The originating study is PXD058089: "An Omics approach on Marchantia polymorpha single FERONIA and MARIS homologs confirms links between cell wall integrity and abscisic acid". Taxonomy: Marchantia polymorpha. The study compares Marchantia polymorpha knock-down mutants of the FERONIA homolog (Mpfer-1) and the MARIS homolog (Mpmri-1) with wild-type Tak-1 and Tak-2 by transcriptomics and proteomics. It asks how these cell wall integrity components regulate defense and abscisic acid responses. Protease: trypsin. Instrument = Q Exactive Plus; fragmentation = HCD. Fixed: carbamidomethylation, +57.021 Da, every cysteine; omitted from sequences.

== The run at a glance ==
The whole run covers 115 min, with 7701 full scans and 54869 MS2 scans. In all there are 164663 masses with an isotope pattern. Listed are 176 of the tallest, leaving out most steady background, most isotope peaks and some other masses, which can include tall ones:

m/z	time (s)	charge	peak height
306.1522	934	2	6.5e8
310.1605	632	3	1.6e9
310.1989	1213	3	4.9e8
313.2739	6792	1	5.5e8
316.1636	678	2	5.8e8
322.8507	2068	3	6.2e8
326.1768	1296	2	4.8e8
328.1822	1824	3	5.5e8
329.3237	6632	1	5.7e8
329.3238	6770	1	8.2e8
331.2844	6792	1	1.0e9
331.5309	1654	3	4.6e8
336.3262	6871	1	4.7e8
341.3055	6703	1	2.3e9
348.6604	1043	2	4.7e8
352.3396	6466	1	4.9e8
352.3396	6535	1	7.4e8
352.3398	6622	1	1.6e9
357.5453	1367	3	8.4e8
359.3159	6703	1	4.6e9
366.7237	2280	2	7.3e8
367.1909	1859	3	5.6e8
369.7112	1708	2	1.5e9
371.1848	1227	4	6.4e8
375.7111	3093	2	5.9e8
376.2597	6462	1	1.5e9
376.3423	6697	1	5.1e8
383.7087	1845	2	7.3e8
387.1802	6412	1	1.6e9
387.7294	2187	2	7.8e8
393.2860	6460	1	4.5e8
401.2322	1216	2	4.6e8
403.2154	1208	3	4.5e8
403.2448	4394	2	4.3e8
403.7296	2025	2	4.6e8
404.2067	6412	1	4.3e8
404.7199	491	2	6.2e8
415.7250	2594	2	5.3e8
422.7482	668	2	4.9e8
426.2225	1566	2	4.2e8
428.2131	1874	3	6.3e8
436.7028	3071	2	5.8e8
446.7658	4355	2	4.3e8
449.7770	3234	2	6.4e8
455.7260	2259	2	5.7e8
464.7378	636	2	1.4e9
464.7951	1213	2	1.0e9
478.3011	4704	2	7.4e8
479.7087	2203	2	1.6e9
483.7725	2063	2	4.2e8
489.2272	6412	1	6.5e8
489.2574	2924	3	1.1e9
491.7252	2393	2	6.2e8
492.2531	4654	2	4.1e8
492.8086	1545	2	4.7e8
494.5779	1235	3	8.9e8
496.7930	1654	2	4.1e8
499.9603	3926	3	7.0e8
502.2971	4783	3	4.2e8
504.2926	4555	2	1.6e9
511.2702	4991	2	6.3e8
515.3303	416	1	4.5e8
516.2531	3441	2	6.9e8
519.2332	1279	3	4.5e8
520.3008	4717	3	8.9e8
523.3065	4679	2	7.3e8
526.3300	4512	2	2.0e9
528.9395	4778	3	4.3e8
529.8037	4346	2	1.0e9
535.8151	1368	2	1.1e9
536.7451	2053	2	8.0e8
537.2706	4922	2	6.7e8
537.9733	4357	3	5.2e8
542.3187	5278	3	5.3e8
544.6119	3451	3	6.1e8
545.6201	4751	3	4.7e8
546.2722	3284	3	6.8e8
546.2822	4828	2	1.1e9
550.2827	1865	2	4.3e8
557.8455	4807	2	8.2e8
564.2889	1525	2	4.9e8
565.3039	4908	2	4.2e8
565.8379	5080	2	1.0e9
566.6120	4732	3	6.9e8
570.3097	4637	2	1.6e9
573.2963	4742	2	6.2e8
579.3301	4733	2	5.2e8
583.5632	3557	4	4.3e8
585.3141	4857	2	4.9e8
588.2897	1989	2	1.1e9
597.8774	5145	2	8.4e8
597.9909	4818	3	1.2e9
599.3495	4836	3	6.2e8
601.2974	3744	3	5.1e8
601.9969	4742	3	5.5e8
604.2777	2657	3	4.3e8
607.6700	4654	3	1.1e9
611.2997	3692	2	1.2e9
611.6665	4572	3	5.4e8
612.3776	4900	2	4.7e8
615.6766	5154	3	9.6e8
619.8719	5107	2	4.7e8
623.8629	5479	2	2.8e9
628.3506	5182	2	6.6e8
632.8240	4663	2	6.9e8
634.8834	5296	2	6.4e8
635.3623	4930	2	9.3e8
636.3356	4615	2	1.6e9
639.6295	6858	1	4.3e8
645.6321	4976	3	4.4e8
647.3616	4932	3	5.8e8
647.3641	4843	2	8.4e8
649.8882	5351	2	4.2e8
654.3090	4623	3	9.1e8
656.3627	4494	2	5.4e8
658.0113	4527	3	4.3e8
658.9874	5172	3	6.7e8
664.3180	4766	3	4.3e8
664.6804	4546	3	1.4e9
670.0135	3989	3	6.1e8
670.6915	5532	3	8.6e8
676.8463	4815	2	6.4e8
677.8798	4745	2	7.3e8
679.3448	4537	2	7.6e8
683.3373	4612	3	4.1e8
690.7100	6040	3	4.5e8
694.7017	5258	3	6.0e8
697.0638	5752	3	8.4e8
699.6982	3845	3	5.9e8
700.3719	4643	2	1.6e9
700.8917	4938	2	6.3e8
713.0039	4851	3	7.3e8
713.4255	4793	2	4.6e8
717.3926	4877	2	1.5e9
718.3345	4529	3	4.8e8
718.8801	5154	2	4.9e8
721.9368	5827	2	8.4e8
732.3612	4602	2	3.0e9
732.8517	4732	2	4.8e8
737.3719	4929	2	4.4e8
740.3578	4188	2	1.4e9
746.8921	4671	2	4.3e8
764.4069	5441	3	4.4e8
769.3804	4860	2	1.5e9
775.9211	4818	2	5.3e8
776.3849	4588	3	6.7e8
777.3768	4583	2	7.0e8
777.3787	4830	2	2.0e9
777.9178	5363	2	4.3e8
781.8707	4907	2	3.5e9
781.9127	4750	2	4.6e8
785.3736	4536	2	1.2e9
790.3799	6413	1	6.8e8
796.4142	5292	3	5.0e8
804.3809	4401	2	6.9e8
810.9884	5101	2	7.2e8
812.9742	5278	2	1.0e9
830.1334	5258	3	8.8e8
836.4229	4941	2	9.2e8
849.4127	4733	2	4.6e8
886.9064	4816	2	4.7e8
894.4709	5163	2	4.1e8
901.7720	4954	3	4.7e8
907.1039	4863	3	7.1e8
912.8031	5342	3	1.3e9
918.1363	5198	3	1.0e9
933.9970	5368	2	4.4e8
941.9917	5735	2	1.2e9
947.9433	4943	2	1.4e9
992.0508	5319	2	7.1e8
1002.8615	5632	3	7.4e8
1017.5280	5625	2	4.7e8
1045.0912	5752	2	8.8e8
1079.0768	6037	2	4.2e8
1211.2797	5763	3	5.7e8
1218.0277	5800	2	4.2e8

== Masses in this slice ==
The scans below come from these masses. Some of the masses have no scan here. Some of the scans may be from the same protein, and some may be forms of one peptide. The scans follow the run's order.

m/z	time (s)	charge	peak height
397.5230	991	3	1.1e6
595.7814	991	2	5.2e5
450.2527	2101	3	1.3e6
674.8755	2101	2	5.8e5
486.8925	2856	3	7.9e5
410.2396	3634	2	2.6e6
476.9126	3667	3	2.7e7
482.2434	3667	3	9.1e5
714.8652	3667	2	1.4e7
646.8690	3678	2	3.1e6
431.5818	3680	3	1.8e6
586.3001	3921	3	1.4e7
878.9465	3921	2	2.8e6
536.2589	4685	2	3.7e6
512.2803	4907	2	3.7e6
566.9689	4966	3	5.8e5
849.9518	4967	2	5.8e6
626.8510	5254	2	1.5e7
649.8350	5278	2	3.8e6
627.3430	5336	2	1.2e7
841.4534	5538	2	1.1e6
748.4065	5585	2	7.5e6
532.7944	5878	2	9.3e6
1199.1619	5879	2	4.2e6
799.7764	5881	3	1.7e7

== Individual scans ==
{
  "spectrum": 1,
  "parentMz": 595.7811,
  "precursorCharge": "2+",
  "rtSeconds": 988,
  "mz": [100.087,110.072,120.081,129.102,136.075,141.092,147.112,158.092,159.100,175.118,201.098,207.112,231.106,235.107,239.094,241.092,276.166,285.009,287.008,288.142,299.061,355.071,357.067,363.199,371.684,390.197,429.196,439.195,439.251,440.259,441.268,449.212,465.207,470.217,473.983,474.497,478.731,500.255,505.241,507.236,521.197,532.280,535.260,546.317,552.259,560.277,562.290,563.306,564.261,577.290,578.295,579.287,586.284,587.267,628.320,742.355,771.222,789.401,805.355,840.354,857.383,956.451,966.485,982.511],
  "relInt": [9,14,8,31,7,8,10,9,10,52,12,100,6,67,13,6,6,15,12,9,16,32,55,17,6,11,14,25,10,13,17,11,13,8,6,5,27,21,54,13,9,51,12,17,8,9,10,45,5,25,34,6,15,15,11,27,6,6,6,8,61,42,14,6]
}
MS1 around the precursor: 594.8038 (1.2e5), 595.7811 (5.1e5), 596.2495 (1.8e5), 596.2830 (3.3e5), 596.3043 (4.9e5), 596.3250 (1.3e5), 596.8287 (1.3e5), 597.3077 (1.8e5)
Likeliest peptide: SFVDNQHSTR
Probability: 99%
Source protein: Vacuolar protein sorting-associated protein 54 C-terminal domain-containing protein (Mp_5g09490, A0AAF6BGL7)
Identified fragments: 175.118 -> y1 | 276.166 -> y2 | 363.199 -> y3 | 500.255 -> y4 | 628.320 -> y5 | 742.355 -> y6 | 371.684 -> y6^2+ | 857.383 -> y7 | 429.196 -> y7^2+ | 956.451 -> y8 | 478.731 -> y8^2+ | 552.259 -> y9^2+ | 235.107 -> b2 | 158.092 -> y1-17 | 840.354 -> y7-17 | 470.217 -> y8-17^2+ | 207.112 -> a2 | 587.267 -> precursor-17^2+ | 110.072 -> imm(H) | 120.081 -> imm(F)

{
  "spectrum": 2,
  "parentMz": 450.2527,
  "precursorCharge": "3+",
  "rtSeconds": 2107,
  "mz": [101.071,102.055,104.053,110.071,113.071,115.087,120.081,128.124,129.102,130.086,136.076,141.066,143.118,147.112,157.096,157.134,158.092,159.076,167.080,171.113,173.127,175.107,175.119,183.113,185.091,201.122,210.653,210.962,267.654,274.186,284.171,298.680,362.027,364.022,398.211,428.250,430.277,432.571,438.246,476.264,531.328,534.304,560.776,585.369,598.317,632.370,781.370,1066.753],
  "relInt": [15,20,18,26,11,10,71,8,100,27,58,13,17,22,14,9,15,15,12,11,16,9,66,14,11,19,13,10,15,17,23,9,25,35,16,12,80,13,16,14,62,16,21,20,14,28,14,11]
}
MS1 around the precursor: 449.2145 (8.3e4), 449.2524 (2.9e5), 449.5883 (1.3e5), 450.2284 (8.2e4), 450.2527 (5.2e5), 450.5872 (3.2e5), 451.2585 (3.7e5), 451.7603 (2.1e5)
Likeliest peptide: KADLSTTTTGVVR
Probability: 99%
Source protein: DM2 domain-containing protein (AXG93_3241s1070, A0A176W7R5)
Identified fragments: 175.119 -> y1 | 274.186 -> y2 | 430.277 -> y4 | 531.328 -> y5 | 632.370 -> y6 | 428.250 -> b4 | 158.092 -> y1-17 | 183.113 -> b2-17 | 598.317 -> b6-18

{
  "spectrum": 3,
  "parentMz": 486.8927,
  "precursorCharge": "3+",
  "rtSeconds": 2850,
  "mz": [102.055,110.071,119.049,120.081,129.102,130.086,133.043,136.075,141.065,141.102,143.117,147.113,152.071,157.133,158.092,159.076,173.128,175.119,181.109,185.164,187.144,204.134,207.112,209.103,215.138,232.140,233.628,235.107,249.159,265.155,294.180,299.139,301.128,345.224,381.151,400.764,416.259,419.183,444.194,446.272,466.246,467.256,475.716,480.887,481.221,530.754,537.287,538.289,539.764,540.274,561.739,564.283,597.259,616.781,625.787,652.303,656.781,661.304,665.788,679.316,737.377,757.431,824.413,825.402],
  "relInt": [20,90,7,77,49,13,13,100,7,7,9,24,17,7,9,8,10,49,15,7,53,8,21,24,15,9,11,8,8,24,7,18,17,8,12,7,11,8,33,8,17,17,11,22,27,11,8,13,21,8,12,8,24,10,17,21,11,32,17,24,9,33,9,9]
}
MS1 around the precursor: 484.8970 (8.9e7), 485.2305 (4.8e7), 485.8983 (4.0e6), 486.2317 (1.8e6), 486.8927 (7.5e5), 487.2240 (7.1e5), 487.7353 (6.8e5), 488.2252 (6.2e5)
Likeliest peptide: not identified

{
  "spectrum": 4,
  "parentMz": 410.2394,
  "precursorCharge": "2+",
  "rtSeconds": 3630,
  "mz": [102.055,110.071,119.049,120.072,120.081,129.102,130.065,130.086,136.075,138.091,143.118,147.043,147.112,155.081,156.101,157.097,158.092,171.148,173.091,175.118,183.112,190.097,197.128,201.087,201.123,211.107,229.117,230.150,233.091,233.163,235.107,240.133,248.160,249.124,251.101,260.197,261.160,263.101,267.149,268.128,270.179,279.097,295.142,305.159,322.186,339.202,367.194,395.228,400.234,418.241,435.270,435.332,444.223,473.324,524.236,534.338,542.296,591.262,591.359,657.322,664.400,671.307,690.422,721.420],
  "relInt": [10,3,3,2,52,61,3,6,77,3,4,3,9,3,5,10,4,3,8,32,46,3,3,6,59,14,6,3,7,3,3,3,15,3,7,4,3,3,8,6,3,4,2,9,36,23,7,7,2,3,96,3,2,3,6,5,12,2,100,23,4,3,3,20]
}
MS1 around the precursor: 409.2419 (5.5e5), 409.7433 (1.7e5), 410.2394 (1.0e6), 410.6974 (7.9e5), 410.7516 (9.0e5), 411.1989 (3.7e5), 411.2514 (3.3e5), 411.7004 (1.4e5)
Likeliest peptide: EVGVLFR
Probability: 99%
Source protein: Vacuolar protein sorting-associated protein 54 C-terminal domain-containing protein (Mp_5g09490, A0AAF6BGL7)
Identified fragments: 175.118 -> y1 | 322.186 -> y2 | 435.270 -> y3 | 534.338 -> y4 | 591.359 -> y5 | 690.422 -> y6 | 229.117 -> b2 | 158.092 -> y1-17 | 305.159 -> y2-17 | 418.241 -> y3-17 | 211.107 -> b2-18 | 268.128 -> b3-18 | 367.194 -> b4-18 | 102.055 -> a1 | 201.123 -> a2 | 129.102 -> internal VG-28 | 157.097 -> internal VG | 233.163 -> internal LF-28 | 261.160 -> internal LF | 270.179 -> internal GVL | 120.081 -> imm(F)

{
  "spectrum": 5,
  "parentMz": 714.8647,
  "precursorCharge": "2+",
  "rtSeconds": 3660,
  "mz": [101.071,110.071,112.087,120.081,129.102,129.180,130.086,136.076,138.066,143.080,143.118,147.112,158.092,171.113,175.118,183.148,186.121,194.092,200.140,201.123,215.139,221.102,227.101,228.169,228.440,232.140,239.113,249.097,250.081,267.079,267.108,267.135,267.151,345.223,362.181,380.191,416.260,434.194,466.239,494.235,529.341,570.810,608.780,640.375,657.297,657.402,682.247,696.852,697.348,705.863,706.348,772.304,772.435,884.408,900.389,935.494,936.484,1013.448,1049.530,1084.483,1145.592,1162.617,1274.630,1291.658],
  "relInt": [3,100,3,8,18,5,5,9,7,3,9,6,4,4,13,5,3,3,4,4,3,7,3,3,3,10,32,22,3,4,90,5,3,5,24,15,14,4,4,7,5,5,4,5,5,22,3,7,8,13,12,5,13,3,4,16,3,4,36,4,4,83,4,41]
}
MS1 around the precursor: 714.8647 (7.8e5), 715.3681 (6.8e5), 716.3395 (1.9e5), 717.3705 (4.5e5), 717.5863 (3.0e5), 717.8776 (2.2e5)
Likeliest peptide: HELNYDQIALGR
Probability: 99%
Source protein: NAD(P)H-quinone oxidoreductase subunit I, chloroplastic (ndhI, A0A2Z6DTC8)
Identified fragments: 175.118 -> y1 | 232.140 -> y2 | 345.223 -> y3 | 416.260 -> y4 | 529.341 -> y5 | 657.402 -> y6 | 772.435 -> y7 | 935.494 -> y8 | 1049.530 -> y9 | 1162.617 -> y10 | 1291.658 -> y11 | 267.108 -> b2 | 380.191 -> b3 | 494.235 -> b4 | 657.297 -> b5 | 900.389 -> b7 | 158.092 -> y1-17 | 640.375 -> y6-17 | 1145.592 -> y10-17 | 1274.630 -> y11-17 | 249.097 -> b2-18 | 362.181 -> b3-18 | 239.113 -> a2 | 466.239 -> a4 | 705.863 -> precursor-18^2+ | 706.348 -> precursor-17^2+ | 143.118 -> internal LG-28 | 171.113 -> internal LG | 101.071 -> imm(Q) | 110.071 -> imm(H) | 112.087 -> imm(R-17) | 136.076 -> imm(Y)

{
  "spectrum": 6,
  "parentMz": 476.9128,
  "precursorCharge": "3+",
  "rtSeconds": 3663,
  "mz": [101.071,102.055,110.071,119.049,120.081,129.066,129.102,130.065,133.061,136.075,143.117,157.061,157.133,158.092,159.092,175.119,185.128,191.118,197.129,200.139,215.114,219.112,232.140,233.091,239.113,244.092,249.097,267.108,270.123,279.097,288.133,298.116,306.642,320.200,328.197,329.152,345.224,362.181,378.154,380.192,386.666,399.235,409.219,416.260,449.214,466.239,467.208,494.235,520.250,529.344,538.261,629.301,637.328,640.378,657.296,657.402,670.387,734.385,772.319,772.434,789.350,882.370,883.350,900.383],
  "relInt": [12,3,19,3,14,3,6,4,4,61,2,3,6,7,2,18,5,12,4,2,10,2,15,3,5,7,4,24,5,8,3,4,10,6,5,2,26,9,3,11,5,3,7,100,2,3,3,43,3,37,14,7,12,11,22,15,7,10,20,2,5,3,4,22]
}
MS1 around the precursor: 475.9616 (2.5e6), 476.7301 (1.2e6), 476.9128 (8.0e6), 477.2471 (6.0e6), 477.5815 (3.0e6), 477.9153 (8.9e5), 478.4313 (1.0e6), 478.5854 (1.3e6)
Same neutral mass as scan 5, at another charge and at about the same time. The peaks in common include scan 5's b7, y1, y2, y3, y4, y5, y6 and y7.
Likeliest peptide: HELNYDQIALGR
Probability: 99%
Source protein: NAD(P)H-quinone oxidoreductase subunit I, chloroplastic (ndhI, A0A2Z6DTC8)
Identified fragments: 175.119 -> y1 | 232.140 -> y2 | 345.224 -> y3 | 416.260 -> y4 | 529.344 -> y5 | 657.402 -> y6 | 772.434 -> y7 | 267.108 -> b2 | 380.192 -> b3 | 494.235 -> b4 | 657.296 -> b5 | 329.152 -> b5^2+ | 772.319 -> b6 | 386.666 -> b6^2+ | 900.383 -> b7 | 158.092 -> y1-17 | 215.114 -> y2-17 | 328.197 -> y3-17 | 399.235 -> y4-17 | 640.378 -> y6-17 | 637.328 -> y11-18^2+ | 249.097 -> b2-18 | 362.181 -> b3-18 | 378.154 -> b6-17^2+ | 882.370 -> b7-18 | 883.350 -> b7-17 | 239.113 -> a2 | 466.239 -> a4 | 629.301 -> a5 | 157.133 -> internal IA-28 | 185.128 -> internal IA | 244.092 -> internal DQ | 279.097 -> internal YD | 101.071 -> imm(Q) | 102.055 -> imm(E) | 110.071 -> imm(H) | 136.075 -> imm(Y)

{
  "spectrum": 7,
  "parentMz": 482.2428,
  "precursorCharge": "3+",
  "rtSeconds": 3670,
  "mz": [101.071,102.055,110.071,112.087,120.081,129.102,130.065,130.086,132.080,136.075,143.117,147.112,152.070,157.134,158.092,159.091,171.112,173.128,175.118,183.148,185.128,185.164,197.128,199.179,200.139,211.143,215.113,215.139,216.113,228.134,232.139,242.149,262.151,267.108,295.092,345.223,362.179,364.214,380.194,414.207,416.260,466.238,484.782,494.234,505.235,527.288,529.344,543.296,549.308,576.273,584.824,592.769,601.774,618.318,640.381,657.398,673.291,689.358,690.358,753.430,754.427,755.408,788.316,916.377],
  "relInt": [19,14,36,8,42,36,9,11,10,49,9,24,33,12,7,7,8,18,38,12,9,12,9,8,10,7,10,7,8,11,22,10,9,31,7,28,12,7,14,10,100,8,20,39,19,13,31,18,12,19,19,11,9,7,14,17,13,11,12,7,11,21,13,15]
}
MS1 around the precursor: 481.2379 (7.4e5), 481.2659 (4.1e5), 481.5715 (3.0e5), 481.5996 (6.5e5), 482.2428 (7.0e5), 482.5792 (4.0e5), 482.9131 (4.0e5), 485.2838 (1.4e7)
Likeliest peptide: unidentified

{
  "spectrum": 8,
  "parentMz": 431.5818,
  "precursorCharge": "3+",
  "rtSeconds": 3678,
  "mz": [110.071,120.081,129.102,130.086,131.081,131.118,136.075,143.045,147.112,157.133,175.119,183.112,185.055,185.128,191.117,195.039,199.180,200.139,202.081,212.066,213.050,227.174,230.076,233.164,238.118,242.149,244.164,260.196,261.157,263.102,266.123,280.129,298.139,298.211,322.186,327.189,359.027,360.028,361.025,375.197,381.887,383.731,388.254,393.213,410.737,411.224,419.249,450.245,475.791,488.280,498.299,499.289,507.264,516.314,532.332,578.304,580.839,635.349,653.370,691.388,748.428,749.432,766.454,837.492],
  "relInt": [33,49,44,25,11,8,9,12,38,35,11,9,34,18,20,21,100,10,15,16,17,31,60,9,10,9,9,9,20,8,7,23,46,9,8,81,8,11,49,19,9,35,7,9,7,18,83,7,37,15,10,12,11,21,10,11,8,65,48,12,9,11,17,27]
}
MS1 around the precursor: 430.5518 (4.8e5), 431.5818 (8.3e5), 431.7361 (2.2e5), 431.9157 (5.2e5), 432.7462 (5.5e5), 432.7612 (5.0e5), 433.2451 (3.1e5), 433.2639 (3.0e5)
Likeliest peptide: DNLLALHQQLK
Probability: 99%
Source protein: Vacuolar protein sorting-associated protein 54 C-terminal domain-containing protein (Mp_5g09490, A0AAF6BGL7)
Identified fragments: 147.112 -> y1 | 260.196 -> y2 | 388.254 -> y3 | 516.314 -> y4 | 653.370 -> y5 | 327.189 -> y5^2+ | 766.454 -> y6 | 383.731 -> y6^2+ | 837.492 -> y7 | 419.249 -> y7^2+ | 475.791 -> y8^2+ | 532.332 -> y9^2+ | 230.076 -> b2 | 129.102 -> y1-18 | 130.086 -> y1-17 | 498.299 -> y4-18 | 499.289 -> y4-17 | 749.432 -> y6-17 | 410.737 -> y7-17^2+ | 580.839 -> y10-17^2+ | 212.066 -> b2-18 | 213.050 -> b2-17 | 202.081 -> a2 | 157.133 -> internal LA-28 | 185.128 -> internal LA | 199.180 -> internal LL-28 | 227.174 -> internal LL | 242.149 -> internal QL | 266.123 -> internal HQ | 298.211 -> internal LLA | 322.186 -> internal ALH | 450.245 -> internal ALHQ | 507.264 -> internal LHQQ | 110.071 -> imm(H)

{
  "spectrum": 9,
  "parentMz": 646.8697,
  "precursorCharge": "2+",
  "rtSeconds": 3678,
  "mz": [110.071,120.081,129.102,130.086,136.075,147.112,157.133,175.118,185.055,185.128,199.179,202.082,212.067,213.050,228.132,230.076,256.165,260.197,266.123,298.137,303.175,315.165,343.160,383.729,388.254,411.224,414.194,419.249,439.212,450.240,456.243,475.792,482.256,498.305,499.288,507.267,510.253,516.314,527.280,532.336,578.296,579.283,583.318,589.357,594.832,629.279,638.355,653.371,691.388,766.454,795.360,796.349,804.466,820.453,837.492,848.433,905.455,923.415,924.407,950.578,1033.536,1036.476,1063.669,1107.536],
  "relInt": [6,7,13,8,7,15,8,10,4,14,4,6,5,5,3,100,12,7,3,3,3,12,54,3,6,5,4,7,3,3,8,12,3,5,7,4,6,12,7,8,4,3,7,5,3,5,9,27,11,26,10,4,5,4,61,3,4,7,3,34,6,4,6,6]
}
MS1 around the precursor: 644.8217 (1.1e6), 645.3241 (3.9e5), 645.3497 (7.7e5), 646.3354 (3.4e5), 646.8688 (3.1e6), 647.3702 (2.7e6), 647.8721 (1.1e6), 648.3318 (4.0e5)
The same neutral mass as scan 8, at another charge and at about the same time. The peaks in common include scan 8's y4, y5, y6, y6^2+, y7, y7^2+, y8^2+ and y9^2+.
Likeliest peptide: DNLLALHQQLK
Probability: 99%
Source protein: Vacuolar protein sorting-associated protein 54 C-terminal domain-containing protein (Mp_5g09490, A0AAF6BGL7)
Identified fragments: 147.112 -> y1 | 260.197 -> y2 | 388.254 -> y3 | 516.314 -> y4 | 653.371 -> y5 | 766.454 -> y6 | 383.729 -> y6^2+ | 837.492 -> y7 | 419.249 -> y7^2+ | 950.578 -> y8 | 475.792 -> y8^2+ | 1063.669 -> y9 | 532.336 -> y9^2+ | 589.357 -> y10^2+ | 230.076 -> b2 | 343.160 -> b3 | 456.243 -> b4 | 527.280 -> b5 | 1033.536 -> b9 | 129.102 -> y1-18 | 130.086 -> y1-17 | 498.305 -> y4-18 | 499.288 -> y4-17 | 212.067 -> b2-18 | 213.050 -> b2-17 | 439.212 -> b4-17 | 510.253 -> b5-17 | 202.082 -> a2 | 315.165 -> a3 | 638.355 -> precursor-17^2+ | 157.133 -> internal LA-28 | 185.128 -> internal LA | 228.132 -> internal NL | 266.123 -> internal HQ | 507.267 -> internal LHQQ | 110.071 -> imm(H)

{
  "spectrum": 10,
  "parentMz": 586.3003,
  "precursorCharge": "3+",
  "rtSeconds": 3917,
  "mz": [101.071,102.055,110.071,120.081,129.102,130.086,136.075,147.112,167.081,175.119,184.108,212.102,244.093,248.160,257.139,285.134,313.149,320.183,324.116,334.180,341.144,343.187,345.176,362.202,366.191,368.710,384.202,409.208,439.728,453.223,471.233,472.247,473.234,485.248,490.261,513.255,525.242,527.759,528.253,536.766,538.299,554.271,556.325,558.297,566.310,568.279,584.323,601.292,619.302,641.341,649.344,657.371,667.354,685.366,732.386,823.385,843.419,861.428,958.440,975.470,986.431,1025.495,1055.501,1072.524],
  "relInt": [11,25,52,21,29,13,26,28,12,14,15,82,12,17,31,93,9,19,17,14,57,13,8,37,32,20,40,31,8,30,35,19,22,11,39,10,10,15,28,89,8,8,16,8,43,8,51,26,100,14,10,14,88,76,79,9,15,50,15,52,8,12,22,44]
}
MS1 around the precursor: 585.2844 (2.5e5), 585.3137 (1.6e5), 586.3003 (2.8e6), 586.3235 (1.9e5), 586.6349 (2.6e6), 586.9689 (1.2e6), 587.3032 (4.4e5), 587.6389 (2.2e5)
Likeliest peptide: HFVSLTPNELEQNTK
Probability: 99%
Source protein: Large ribosomal subunit protein bL21c (rpl21, P06387)
Identified fragments: 147.112 -> y1 | 248.160 -> y2 | 362.202 -> y3 | 490.261 -> y4 | 619.302 -> y5 | 732.386 -> y6 | 861.428 -> y7 | 975.470 -> y8 | 1072.524 -> y9 | 536.766 -> y9^2+ | 285.134 -> b2 | 384.202 -> b3 | 471.233 -> b4 | 584.323 -> b5 | 685.366 -> b6 | 343.187 -> b6^2+ | 1025.495 -> b9 | 513.255 -> b9^2+ | 129.102 -> y1-18 | 130.086 -> y1-17 | 345.176 -> y3-17 | 472.247 -> y4-18 | 473.234 -> y4-17 | 601.292 -> y5-18 | 843.419 -> y7-18 | 958.440 -> y8-17 | 1055.501 -> y9-17 | 527.759 -> y9-18^2+ | 528.253 -> y9-17^2+ | 366.191 -> b3-18 | 453.223 -> b4-18 | 566.310 -> b5-18 | 667.354 -> b6-18 | 334.180 -> b6-18^2+ | 439.728 -> b8-18^2+ | 257.139 -> a2 | 556.325 -> a5 | 657.371 -> a6 | 184.108 -> internal PN-28 | 212.102 -> internal PN | 244.093 -> internal NE | 313.149 -> internal TPN | 341.144 -> internal PNE | 101.071 -> imm(Q) | 102.055 -> imm(E) | 110.071 -> imm(H) | 120.081 -> imm(F)

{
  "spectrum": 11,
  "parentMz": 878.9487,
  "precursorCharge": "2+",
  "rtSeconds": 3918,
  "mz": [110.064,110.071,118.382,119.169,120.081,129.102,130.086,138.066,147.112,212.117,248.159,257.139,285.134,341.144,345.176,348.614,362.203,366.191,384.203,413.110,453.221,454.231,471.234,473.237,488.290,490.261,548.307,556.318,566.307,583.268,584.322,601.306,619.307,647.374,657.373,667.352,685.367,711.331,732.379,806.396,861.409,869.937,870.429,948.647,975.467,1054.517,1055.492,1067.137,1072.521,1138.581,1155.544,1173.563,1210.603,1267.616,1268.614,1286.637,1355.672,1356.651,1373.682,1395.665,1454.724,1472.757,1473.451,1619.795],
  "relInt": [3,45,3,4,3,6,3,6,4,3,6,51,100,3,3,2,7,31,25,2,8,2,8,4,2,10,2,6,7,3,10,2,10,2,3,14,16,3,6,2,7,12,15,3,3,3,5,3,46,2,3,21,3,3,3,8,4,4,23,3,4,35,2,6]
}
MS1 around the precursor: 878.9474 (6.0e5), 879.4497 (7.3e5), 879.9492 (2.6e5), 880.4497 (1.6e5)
The same neutral mass as scan 10, in a different charge state and at about the same time. Shared peaks include scan 10's y1, y2, y3, y4, y5, y6, y8 and y9.
Likeliest peptide: HFVSLTPNELEQNTK
Probability: 99%
Source protein: Large ribosomal subunit protein bL21c (rpl21, P06387)
Identified fragments: 147.112 -> y1 | 248.159 -> y2 | 362.203 -> y3 | 490.261 -> y4 | 619.307 -> y5 | 732.379 -> y6 | 975.467 -> y8 | 1072.521 -> y9 | 1173.563 -> y10 | 1286.637 -> y11 | 1373.682 -> y12 | 1472.757 -> y13 | 1619.795 -> y14 | 285.134 -> b2 | 384.203 -> b3 | 471.234 -> b4 | 584.322 -> b5 | 685.367 -> b6 | 1138.581 -> b10 | 1267.616 -> b11 | 1395.665 -> b12 | 129.102 -> y1-18 | 130.086 -> y1-17 | 345.176 -> y3-17 | 473.237 -> y4-17 | 1054.517 -> y9-18 | 1055.492 -> y9-17 | 1155.544 -> y10-18 | 1355.672 -> y12-18 | 1356.651 -> y12-17 | 1454.724 -> y13-18 | 366.191 -> b3-18 | 453.221 -> b4-18 | 566.307 -> b5-18 | 667.352 -> b6-18 | 257.139 -> a2 | 556.318 -> a5 | 657.373 -> a6 | 869.937 -> precursor-18^2+ | 870.429 -> precursor-17^2+ | 341.144 -> internal PNE | 583.268 -> internal PNELE | 711.331 -> internal PNELEQ | 110.071 -> imm(H) | 120.081 -> imm(F) | 1268.614 -> b11 isotope

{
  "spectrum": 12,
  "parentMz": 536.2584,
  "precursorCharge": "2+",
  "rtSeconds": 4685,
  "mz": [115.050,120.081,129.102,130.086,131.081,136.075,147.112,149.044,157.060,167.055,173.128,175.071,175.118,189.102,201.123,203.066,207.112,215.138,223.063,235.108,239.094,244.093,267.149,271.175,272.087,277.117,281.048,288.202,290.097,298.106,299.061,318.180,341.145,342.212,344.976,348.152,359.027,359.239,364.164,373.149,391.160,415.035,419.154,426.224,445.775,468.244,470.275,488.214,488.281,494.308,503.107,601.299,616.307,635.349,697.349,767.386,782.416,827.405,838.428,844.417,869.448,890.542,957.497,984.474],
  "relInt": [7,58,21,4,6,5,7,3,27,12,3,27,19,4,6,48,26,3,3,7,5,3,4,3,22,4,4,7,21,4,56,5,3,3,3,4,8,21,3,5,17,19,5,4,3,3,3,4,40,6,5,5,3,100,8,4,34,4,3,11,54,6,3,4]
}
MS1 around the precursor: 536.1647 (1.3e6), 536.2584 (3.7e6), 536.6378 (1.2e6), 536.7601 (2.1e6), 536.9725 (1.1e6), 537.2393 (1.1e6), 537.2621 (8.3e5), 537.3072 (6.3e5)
Likeliest peptide: SDSFFEALR
Probability: 99%
Source protein: Vacuolar protein sorting-associated protein 54 C-terminal domain-containing protein (Mp_5g09490, A0AAF6BGL7)
Identified fragments: 175.118 -> y1 | 288.202 -> y2 | 359.239 -> y3 | 488.281 -> y4 | 635.349 -> y5 | 318.180 -> y5^2+ | 782.416 -> y6 | 869.448 -> y7 | 984.474 -> y8 | 203.066 -> b2 | 290.097 -> b3 | 271.175 -> y2-17 | 342.212 -> y3-17 | 470.275 -> y4-18 | 426.224 -> y7-18^2+ | 272.087 -> b3-18 | 419.154 -> b4-18 | 175.071 -> a2 | 207.112 -> internal SF-28 | 235.108 -> internal SF | 277.117 -> internal FE | 348.152 -> internal FEA | 120.081 -> imm(F)

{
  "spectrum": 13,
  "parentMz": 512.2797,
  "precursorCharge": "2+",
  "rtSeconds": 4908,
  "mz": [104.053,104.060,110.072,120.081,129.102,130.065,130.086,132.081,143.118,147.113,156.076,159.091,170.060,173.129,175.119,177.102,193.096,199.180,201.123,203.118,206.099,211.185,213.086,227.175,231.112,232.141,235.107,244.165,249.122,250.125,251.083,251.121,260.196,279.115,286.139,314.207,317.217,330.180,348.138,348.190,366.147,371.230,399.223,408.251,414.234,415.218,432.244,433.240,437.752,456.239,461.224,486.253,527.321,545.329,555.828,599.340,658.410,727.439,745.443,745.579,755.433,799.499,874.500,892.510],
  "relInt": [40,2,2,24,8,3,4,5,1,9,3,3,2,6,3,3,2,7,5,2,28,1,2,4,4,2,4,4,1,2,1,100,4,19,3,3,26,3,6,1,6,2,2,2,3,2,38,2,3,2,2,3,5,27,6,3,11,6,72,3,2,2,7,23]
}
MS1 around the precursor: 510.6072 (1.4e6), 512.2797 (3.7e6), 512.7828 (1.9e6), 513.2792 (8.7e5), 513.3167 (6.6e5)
Likeliest peptide: MFSIIN[Deamidated]GLK
Probability: 99%
Source protein: NAD(P)H-quinone oxidoreductase subunit I, chloroplastic (ndhI, A0A2Z6DTC8)
Identified fragments: 147.113 -> y1 | 260.196 -> y2 | 317.217 -> y3 | 432.244 -> y4 | 545.329 -> y5 | 658.410 -> y6 | 745.443 -> y7 | 892.510 -> y8 | 279.115 -> b2 | 366.147 -> b3 | 129.102 -> y1-18 | 130.086 -> y1-17 | 414.234 -> y4-18 | 415.218 -> y4-17 | 727.439 -> y7-18 | 874.500 -> y8-18 | 437.752 -> y8-18^2+ | 348.138 -> b3-18 | 461.224 -> b4-18 | 251.121 -> a2 | 173.129 -> internal SI-28 | 199.180 -> internal II-28 | 201.123 -> internal SI | 227.175 -> internal II | 235.107 -> internal FS | 286.139 -> internal IN[Deamidated]G | 314.207 -> internal SII | 330.180 -> internal FSI-18 | 348.190 -> internal FSI | 399.223 -> internal IIN[Deamidated]G | 104.053 -> imm(M) | 120.081 -> imm(F)

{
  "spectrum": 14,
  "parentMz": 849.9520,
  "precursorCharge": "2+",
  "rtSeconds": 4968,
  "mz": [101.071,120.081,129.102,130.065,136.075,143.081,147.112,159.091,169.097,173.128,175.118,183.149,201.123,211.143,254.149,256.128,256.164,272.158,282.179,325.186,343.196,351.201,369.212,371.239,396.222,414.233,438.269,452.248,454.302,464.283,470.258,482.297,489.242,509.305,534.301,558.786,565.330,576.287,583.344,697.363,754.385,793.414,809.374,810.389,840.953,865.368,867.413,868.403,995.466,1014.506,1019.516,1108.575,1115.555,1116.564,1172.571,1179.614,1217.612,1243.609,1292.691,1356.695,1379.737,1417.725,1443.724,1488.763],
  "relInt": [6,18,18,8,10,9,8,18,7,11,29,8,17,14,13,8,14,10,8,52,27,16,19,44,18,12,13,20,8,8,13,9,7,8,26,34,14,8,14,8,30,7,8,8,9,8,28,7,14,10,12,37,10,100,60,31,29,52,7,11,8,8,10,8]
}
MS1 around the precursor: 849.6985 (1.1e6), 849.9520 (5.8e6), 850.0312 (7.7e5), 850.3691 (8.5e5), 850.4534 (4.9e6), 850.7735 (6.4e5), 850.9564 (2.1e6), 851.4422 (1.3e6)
Likeliest peptide: AALSLAGTM[Oxidation]LGYYPVR
Probability: 99%
Source protein: RRM domain-containing protein (Mp_4g11450, A0AAF6B8T8)
Identified fragments: 175.118 -> y1 | 371.239 -> y3 | 534.301 -> y4 | 697.363 -> y5 | 754.385 -> y6 | 1014.506 -> y8 | 1115.555 -> y9 | 1172.571 -> y10 | 1243.609 -> y11 | 1356.695 -> y12 | 1443.724 -> y13 | 143.081 -> b2 | 256.164 -> b3 | 343.196 -> b4 | 1108.575 -> y10-64 | 1179.614 -> y11-64 | 1292.691 -> y12-64 | 325.186 -> b4-18 | 438.269 -> b5-18 | 509.305 -> b6-18 | 254.149 -> internal ALS-18 | 272.158 -> internal ALS | 136.075 -> imm(Y)

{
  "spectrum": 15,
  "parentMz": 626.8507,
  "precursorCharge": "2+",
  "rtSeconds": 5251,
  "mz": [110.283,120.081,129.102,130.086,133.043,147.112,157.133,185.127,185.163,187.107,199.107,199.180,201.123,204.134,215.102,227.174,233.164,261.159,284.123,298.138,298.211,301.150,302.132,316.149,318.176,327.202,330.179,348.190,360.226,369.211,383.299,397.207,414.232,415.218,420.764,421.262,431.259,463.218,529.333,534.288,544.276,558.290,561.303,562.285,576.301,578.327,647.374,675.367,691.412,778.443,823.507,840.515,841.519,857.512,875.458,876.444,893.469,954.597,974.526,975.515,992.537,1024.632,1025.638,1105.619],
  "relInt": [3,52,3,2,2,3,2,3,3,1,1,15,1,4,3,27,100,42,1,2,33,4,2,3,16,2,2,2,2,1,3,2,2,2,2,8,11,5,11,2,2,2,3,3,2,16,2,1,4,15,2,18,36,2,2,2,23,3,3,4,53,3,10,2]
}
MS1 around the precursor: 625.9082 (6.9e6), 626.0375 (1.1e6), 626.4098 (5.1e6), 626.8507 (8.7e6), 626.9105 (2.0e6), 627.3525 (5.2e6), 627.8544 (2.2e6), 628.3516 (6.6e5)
Likeliest peptide: FIVDSIFLNGK
Probability: 99%
Source protein: Large ribosomal subunit protein bL21c (rpl21, P06387)
Identified fragments: 147.112 -> y1 | 204.134 -> y2 | 318.176 -> y3 | 431.259 -> y4 | 578.327 -> y5 | 691.412 -> y6 | 778.443 -> y7 | 893.469 -> y8 | 992.537 -> y9 | 1105.619 -> y10 | 261.159 -> b2 | 360.226 -> b3 | 562.285 -> b5 | 675.367 -> b6 | 129.102 -> y1-18 | 130.086 -> y1-17 | 187.107 -> y2-17 | 301.150 -> y3-17 | 414.232 -> y4-17 | 561.303 -> y5-17 | 875.458 -> y8-18 | 876.444 -> y8-17 | 974.526 -> y9-18 | 975.515 -> y9-17 | 544.276 -> b5-18 | 233.164 -> a2 | 534.288 -> a5 | 647.374 -> a6 | 201.123 -> internal SI | 215.102 -> internal VD | 284.123 -> internal VDS-18 | 298.138 -> internal DSI-18 | 302.132 -> internal VDS | 316.149 -> internal DSI | 330.179 -> internal SIF-18 | 348.190 -> internal SIF | 415.218 -> internal IVDS | 463.218 -> internal DSIF | 120.081 -> imm(F)
Looks chimeric with: ILALPTLPATLK (2+), giving 227.174 -> b2 | 298.211 -> b3 | 529.333 -> y5 | 840.515 -> y8 | 1024.632 -> y10

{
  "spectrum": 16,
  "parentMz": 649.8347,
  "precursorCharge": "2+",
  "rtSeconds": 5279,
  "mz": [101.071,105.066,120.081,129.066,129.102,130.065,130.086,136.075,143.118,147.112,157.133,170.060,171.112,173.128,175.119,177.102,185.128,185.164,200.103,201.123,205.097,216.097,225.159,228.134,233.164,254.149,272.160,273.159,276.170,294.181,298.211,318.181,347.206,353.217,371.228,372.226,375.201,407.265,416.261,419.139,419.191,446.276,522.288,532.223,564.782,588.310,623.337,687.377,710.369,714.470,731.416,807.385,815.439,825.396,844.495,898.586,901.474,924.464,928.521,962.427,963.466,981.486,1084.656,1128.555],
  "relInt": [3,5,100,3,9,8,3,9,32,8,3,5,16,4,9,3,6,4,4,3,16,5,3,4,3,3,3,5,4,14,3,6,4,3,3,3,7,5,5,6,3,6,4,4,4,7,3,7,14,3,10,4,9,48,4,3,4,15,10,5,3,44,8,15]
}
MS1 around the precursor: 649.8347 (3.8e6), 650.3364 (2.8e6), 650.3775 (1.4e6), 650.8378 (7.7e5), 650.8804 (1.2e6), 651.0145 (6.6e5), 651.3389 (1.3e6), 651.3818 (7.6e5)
Likeliest peptide: GLFGVDSTDIFK
Probability: 99%
Source protein: DM2 domain-containing protein (AXG93_3241s1070, A0A176W7R5)
Identified fragments: 147.112 -> y1 | 294.181 -> y2 | 407.265 -> y3 | 522.288 -> y4 | 623.337 -> y5 | 710.369 -> y6 | 825.396 -> y7 | 924.464 -> y8 | 981.486 -> y9 | 1128.555 -> y10 | 564.782 -> y10^2+ | 171.112 -> b2 | 318.181 -> b3 | 375.201 -> b4 | 129.102 -> y1-18 | 130.086 -> y1-17 | 276.170 -> y2-18 | 807.385 -> y7-18 | 143.118 -> a2 | 347.206 -> a4 | 177.102 -> internal FG-28 | 205.097 -> internal FG | 419.139 -> internal DSTD | 419.191 -> internal FGVD | 120.081 -> imm(F)

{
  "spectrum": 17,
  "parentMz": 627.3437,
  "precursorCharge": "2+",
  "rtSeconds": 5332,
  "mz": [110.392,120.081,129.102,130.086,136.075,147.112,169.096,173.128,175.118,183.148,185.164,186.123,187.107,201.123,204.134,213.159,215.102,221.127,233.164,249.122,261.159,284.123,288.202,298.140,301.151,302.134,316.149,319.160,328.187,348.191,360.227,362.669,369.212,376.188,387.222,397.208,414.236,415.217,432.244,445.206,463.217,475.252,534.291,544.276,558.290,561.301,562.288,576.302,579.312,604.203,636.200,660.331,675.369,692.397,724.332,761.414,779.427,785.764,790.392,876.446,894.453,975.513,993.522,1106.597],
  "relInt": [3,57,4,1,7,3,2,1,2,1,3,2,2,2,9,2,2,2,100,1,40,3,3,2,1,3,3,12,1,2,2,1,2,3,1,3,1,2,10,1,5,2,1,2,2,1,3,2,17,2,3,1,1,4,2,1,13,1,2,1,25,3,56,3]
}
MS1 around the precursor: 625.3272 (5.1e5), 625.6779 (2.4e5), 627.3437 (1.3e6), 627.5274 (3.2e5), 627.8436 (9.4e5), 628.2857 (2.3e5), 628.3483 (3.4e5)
Relative to scan 15, this peptide measures about 0.99 Da heavier. Shared peaks include that scan's b2, b3, b5, b6, y1 and y2. Moved by the same mass: scan 15's y3 to 319.160, y4 to 432.244, y5 to 579.312, y6 to 692.397, y7 to 779.427.
Likeliest peptide: FIVDSIFLN[Deamidated]GK
Probability: 99%
Source protein: Large ribosomal subunit protein bL21c (rpl21, P06387)
Identified fragments: 147.112 -> y1 | 204.134 -> y2 | 319.160 -> y3 | 432.244 -> y4 | 579.312 -> y5 | 692.397 -> y6 | 779.427 -> y7 | 894.453 -> y8 | 993.522 -> y9 | 1106.597 -> y10 | 261.159 -> b2 | 360.227 -> b3 | 475.252 -> b4 | 562.288 -> b5 | 675.369 -> b6 | 129.102 -> y1-18 | 130.086 -> y1-17 | 186.123 -> y2-18 | 187.107 -> y2-17 | 301.151 -> y3-18 | 302.134 -> y3-17 | 414.236 -> y4-18 | 415.217 -> y4-17 | 761.414 -> y7-18 | 876.446 -> y8-18 | 975.513 -> y9-18 | 544.276 -> b5-18 | 233.164 -> a2 | 534.291 -> a5 | 173.128 -> internal SI-28 | 185.164 -> internal IV-28 | 201.123 -> internal SI | 213.159 -> internal IV | 215.102 -> internal VD | 298.140 -> internal DSI-18 | 316.149 -> internal DSI | 328.187 -> internal IVD | 348.191 -> internal SIF | 376.188 -> internal FLN[Deamidated] | 463.217 -> internal DSIF | 120.081 -> imm(F)

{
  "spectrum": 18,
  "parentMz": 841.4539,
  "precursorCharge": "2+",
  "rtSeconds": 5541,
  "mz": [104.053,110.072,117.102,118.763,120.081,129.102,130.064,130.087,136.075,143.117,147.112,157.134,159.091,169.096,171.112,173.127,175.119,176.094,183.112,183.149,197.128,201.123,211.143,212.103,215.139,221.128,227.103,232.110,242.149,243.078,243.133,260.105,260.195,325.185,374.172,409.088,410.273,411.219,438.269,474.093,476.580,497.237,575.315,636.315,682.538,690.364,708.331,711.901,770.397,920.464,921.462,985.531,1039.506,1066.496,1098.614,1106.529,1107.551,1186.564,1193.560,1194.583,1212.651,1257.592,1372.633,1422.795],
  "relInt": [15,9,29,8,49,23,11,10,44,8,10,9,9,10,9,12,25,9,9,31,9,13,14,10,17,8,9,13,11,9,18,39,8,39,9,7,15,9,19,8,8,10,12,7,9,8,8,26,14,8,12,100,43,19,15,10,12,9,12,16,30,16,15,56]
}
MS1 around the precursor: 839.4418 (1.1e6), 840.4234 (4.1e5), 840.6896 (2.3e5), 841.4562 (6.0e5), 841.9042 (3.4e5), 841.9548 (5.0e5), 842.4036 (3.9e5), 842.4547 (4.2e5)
Likeliest peptide: VCPINLPVVDWELK
Probability: 99%
Source protein: NAD(P)H-quinone oxidoreductase subunit I, chloroplastic (ndhI, A0A2Z6DTC8)
Identified fragments: 147.112 -> y1 | 260.195 -> y2 | 575.315 -> y4 | 985.531 -> y8 | 1098.614 -> y9 | 1212.651 -> y10 | 1422.795 -> y12 | 711.901 -> y12^2+ | 260.105 -> b2 | 129.102 -> y1-18 | 130.087 -> y1-17 | 232.110 -> a2 | 325.185 -> internal PIN | 411.219 -> internal PVVD | 438.269 -> internal PINL | 159.091 -> imm(W)
Looks chimeric with: NPVDAFPGDAVFFMR (2+), giving 175.119 -> y1 | 212.103 -> b2 | 497.237 -> b5 | 770.397 -> y6 | 1039.506 -> y9 | 1186.564 -> y10 | 1372.633 -> y12

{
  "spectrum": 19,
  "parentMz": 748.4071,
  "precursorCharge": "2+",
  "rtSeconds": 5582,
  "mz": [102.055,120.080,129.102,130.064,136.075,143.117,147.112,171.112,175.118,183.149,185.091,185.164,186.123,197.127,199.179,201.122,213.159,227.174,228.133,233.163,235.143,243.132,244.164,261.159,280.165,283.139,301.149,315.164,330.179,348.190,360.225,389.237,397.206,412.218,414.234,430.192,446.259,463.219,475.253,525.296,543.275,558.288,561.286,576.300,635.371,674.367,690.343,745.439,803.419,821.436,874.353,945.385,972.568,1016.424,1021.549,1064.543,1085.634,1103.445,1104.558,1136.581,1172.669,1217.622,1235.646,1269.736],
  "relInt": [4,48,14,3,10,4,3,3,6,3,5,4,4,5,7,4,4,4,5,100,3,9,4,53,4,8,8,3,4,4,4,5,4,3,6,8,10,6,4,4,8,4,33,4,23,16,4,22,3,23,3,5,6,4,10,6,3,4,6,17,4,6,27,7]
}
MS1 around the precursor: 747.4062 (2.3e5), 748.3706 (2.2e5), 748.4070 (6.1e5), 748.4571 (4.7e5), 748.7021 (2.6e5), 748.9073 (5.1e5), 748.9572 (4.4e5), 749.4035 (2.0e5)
Compared with scan 17, this peptide measures about 242.13 Da heavier. The peaks in common include that scan's b2, b3 and b4. Shifted by that mass: that scan's y1 to 389.237 (y3 here), y2 to 446.259 (y4 here), y3 to 561.286 (y5 here), y4 to 674.367 (y6 here), y5 to 821.436 (y7 here).
Likeliest peptide: FIVDSIFLN[Deamidated]GKEI
Probability: 99%
Source protein: Large ribosomal subunit protein bL21c (rpl21, P06387)
Identified fragments: 389.237 -> y3 | 446.259 -> y4 | 561.286 -> y5 | 674.367 -> y6 | 821.436 -> y7 | 1021.549 -> y9 | 1136.581 -> y10 | 261.159 -> b2 | 360.225 -> b3 | 475.253 -> b4 | 243.132 -> y2-18 | 543.275 -> y5-18 | 803.419 -> y7-18 | 1217.622 -> y11-18 | 233.163 -> a2 | 185.164 -> internal IV-28 | 186.123 -> internal GK | 201.122 -> internal SI | 213.159 -> internal IV | 301.149 -> internal N[Deamidated]GK | 315.164 -> internal GKE | 330.179 -> internal SIF-18 | 348.190 -> internal SIF | 414.234 -> internal LN[Deamidated]GK | 430.192 -> internal N[Deamidated]GKE | 463.219 -> internal DSIF | 102.055 -> imm(E) | 120.080 -> imm(F)

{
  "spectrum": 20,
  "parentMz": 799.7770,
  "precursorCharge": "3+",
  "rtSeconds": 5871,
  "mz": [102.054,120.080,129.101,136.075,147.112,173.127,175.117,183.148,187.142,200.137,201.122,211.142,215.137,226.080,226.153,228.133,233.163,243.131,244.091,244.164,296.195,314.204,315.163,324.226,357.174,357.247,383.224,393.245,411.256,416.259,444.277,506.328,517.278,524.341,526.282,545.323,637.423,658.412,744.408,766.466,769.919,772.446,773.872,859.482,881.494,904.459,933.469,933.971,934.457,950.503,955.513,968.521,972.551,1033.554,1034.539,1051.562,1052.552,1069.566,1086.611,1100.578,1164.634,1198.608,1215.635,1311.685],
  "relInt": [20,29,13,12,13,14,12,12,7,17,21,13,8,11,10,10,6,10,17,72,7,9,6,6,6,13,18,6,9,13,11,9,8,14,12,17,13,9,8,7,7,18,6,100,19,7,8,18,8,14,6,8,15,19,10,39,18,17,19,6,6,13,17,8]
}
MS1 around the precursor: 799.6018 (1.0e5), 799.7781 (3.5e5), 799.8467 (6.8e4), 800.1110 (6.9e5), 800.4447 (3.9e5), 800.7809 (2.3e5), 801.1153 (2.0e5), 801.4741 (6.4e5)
Likeliest peptide: LPISIIEDSTIENISNLTSLPK
Probability: 98%
Source protein: NAD(P)H-quinone oxidoreductase subunit I, chloroplastic (ndhI, A0A2Z6DTC8)
Identified fragments: 147.112 -> y1 | 244.164 -> y2 | 357.247 -> y3 | 444.277 -> y4 | 545.323 -> y5 | 658.412 -> y6 | 772.446 -> y7 | 859.482 -> y8 | 1086.611 -> y10 | 1215.635 -> y11 | 211.142 -> b2 | 324.226 -> b3 | 411.256 -> b4 | 524.341 -> b5 | 637.423 -> b6 | 766.466 -> b7 | 881.494 -> b8 | 968.521 -> b9 | 1069.566 -> b10 | 1311.685 -> b12 | 129.101 -> y1-18 | 226.153 -> y2-18 | 1198.608 -> y11-17 | 393.245 -> b4-18 | 506.328 -> b5-18 | 950.503 -> b9-18 | 1051.562 -> b10-18 | 1164.634 -> b11-18 | 183.148 -> a2 | 173.127 -> internal IS-28 | 187.142 -> internal TI-28 | 200.137 -> internal NI-28 | 201.122 -> internal IS | 215.137 -> internal TI | 226.080 -> internal EN-18 | 228.133 -> internal NI | 243.131 -> internal IE | 244.091 -> internal EN | 296.195 -> internal ISI-18 | 314.204 -> internal ISI | 315.163 -> internal NIS | 357.174 -> internal IEN | 102.054 -> imm(E)

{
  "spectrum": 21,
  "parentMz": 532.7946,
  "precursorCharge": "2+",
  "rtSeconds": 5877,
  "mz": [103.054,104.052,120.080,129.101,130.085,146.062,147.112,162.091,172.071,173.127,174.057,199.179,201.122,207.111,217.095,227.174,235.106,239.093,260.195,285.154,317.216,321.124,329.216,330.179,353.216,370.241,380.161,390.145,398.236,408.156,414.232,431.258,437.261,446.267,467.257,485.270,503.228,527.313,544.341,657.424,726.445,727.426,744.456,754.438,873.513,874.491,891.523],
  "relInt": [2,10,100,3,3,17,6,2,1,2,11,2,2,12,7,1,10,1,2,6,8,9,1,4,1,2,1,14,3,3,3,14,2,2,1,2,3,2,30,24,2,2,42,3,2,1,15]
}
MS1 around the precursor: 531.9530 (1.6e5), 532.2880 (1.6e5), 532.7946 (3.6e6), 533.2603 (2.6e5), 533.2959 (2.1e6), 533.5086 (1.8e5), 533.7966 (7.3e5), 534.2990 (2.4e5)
Relative to scan 13, this peptide measures about 41.03 Da heavier. Shared peaks include scan 13's y1, y2 and y3.
Likeliest peptide: [Acetyl]-MFSIINGLK
Probability: 99%
Source protein: NAD(P)H-quinone oxidoreductase subunit I, chloroplastic (ndhI, A0A2Z6DTC8)
Identified fragments: 147.112 -> y1 | 260.195 -> y2 | 317.216 -> y3 | 431.258 -> y4 | 544.341 -> y5 | 657.424 -> y6 | 329.216 -> y6^2+ | 744.456 -> y7 | 891.523 -> y8 | 446.267 -> y8^2+ | 174.057 -> b1 | 321.124 -> b2 | 408.156 -> b3 | 129.101 -> y1-18 | 130.085 -> y1-17 | 414.232 -> y4-17 | 527.313 -> y5-17 | 726.445 -> y7-18 | 727.426 -> y7-17 | 873.513 -> y8-18 | 874.491 -> y8-17 | 437.261 -> y8-18^2+ | 390.145 -> b3-18 | 503.228 -> b4-18 | 146.062 -> a1 | 380.161 -> a3 | 172.071 -> internal NG | 173.127 -> internal SI-28 | 199.179 -> internal II-28 | 201.122 -> internal SI | 207.111 -> internal FS-28 | 217.095 -> internal FS-18 | 227.174 -> internal II | 235.106 -> internal FS | 285.154 -> internal ING | 398.236 -> internal IING | 104.052 -> imm(M) | 120.080 -> imm(F)

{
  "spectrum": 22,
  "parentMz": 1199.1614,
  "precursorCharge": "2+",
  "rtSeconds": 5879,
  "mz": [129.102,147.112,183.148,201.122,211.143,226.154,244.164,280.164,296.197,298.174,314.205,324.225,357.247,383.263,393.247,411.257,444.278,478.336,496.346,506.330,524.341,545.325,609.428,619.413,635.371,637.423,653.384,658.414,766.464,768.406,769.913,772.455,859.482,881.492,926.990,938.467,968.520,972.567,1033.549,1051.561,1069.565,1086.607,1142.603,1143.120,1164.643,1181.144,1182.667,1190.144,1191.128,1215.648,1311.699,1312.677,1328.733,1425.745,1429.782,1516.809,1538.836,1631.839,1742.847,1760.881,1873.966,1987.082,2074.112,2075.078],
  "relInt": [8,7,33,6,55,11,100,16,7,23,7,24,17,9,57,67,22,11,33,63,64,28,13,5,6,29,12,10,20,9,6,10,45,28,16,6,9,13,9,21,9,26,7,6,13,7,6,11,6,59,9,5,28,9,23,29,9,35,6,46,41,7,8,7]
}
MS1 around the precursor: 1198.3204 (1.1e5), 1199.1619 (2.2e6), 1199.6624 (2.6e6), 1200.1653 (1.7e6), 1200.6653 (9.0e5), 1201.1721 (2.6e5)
The same neutral mass as scan 20, in a different charge state and at about the same time. Shared peaks include that scan's y3, y4, y5, y6, y7, y8, y10 and y11.
Likeliest peptide: LPISIIEDSTIENISNLTSLPK
Probability: 99%
Source protein: NAD(P)H-quinone oxidoreductase subunit I, chloroplastic (ndhI, A0A2Z6DTC8)
Identified fragments: 147.112 -> y1 | 244.164 -> y2 | 357.247 -> y3 | 444.278 -> y4 | 545.325 -> y5 | 658.414 -> y6 | 772.455 -> y7 | 859.482 -> y8 | 972.567 -> y9 | 1086.607 -> y10 | 1215.648 -> y11 | 1328.733 -> y12 | 1429.782 -> y13 | 1516.809 -> y14 | 1631.839 -> y15 | 1760.881 -> y16 | 1873.966 -> y17 | 1142.603 -> y21^2+ | 211.143 -> b2 | 324.225 -> b3 | 411.257 -> b4 | 524.341 -> b5 | 637.423 -> b6 | 766.464 -> b7 | 881.492 -> b8 | 968.520 -> b9 | 1069.565 -> b10 | 1311.699 -> b12 | 1425.745 -> b13 | 129.102 -> y1-18 | 226.154 -> y2-18 | 393.247 -> b4-18 | 506.330 -> b5-18 | 619.413 -> b6-18 | 1051.561 -> b10-18 | 1164.643 -> b11-18 | 183.148 -> a2 | 383.263 -> a4 | 496.346 -> a5 | 609.428 -> a6 | 1190.144 -> precursor-18^2+ | 201.122 -> internal IS | 280.164 -> internal PIS-18 | 296.197 -> internal ISI-18 | 298.174 -> internal PIS | 314.205 -> internal ISI | 653.384 -> internal PISIIE

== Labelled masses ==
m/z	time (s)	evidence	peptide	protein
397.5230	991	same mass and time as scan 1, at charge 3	SFVDNQHSTR	Vacuolar protein sorting-associated protein 54 C-terminal domain-containing protein (A0AAF6BGL7)
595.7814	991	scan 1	SFVDNQHSTR	Vacuolar protein sorting-associated protein 54 C-terminal domain-containing protein (A0AAF6BGL7)
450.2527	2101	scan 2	KADLSTTTTGVVR	DM2 domain-containing protein (A0A176W7R5)
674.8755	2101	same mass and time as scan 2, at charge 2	KADLSTTTTGVVR	DM2 domain-containing protein (A0A176W7R5)
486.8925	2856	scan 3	unknown	-
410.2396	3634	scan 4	EVGVLFR	Vacuolar protein sorting-associated protein 54 C-terminal domain-containing protein (A0AAF6BGL7)
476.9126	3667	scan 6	HELNYDQIALGR	ndhI
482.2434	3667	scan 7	unknown	-
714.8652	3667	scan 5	HELNYDQIALGR	ndhI
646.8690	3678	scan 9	DNLLALHQQLK	Vacuolar protein sorting-associated protein 54 C-terminal domain-containing protein (A0AAF6BGL7)
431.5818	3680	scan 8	DNLLALHQQLK	Vacuolar protein sorting-associated protein 54 C-terminal domain-containing protein (A0AAF6BGL7)
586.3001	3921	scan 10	HFVSLTPNELEQNTK	rpl21
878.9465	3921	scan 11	HFVSLTPNELEQNTK	rpl21
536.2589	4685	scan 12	SDSFFEALR	Vacuolar protein sorting-associated protein 54 C-terminal domain-containing protein (A0AAF6BGL7)
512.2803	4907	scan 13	MFSIIN[Deamidated]GLK	ndhI
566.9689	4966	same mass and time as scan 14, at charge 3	AALSLAGTM[Oxidation]LGYYPVR	RRM domain-containing protein (A0AAF6B8T8)
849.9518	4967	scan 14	AALSLAGTM[Oxidation]LGYYPVR	RRM domain-containing protein (A0AAF6B8T8)
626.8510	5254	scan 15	FIVDSIFLNGK	rpl21
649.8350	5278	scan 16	GLFGVDSTDIFK	DM2 domain-containing protein (A0A176W7R5)
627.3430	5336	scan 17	FIVDSIFLN[Deamidated]GK	rpl21
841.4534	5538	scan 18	VCPINLPVVDWELK	ndhI
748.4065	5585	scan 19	FIVDSIFLN[Deamidated]GKEI	rpl21
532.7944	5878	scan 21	[Acetyl]-MFSIINGLK	ndhI
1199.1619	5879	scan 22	LPISIIEDSTIENISNLTSLPK	ndhI
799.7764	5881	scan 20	LPISIIEDSTIENISNLTSLPK	ndhI

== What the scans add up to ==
- Scans 1, 4, 8, 9 and 12: 4 peptides of Vacuolar protein sorting-associated protein 54 C-terminal domain-containing protein (Mp_5g09490, A0AAF6BGL7). These scans cover residues 232-240, 285-295, 669-678 and 1046-1052 of its 1140 residues.
- Scans 2 and 16: 2 peptides of DM2 domain-containing protein (AXG93_3241s1070, A0A176W7R5). These scans cover residues 17-29 and 202-213 of its 350 residues.
- Scans 5, 6, 13, 18, 20, 21 and 22: 4 peptides of NAD(P)H-quinone oxidoreductase subunit I, chloroplastic (ndhI, A0A2Z6DTC8). These scans cover residues 1-9, 73-86 and 133-166 of its 183 residues.
- Scans 10, 11, 15, 17 and 19: 3 peptides of Large ribosomal subunit protein bL21c (rpl21, P06387). These scans cover residues 26-40 and 104-116 of its 116 residues.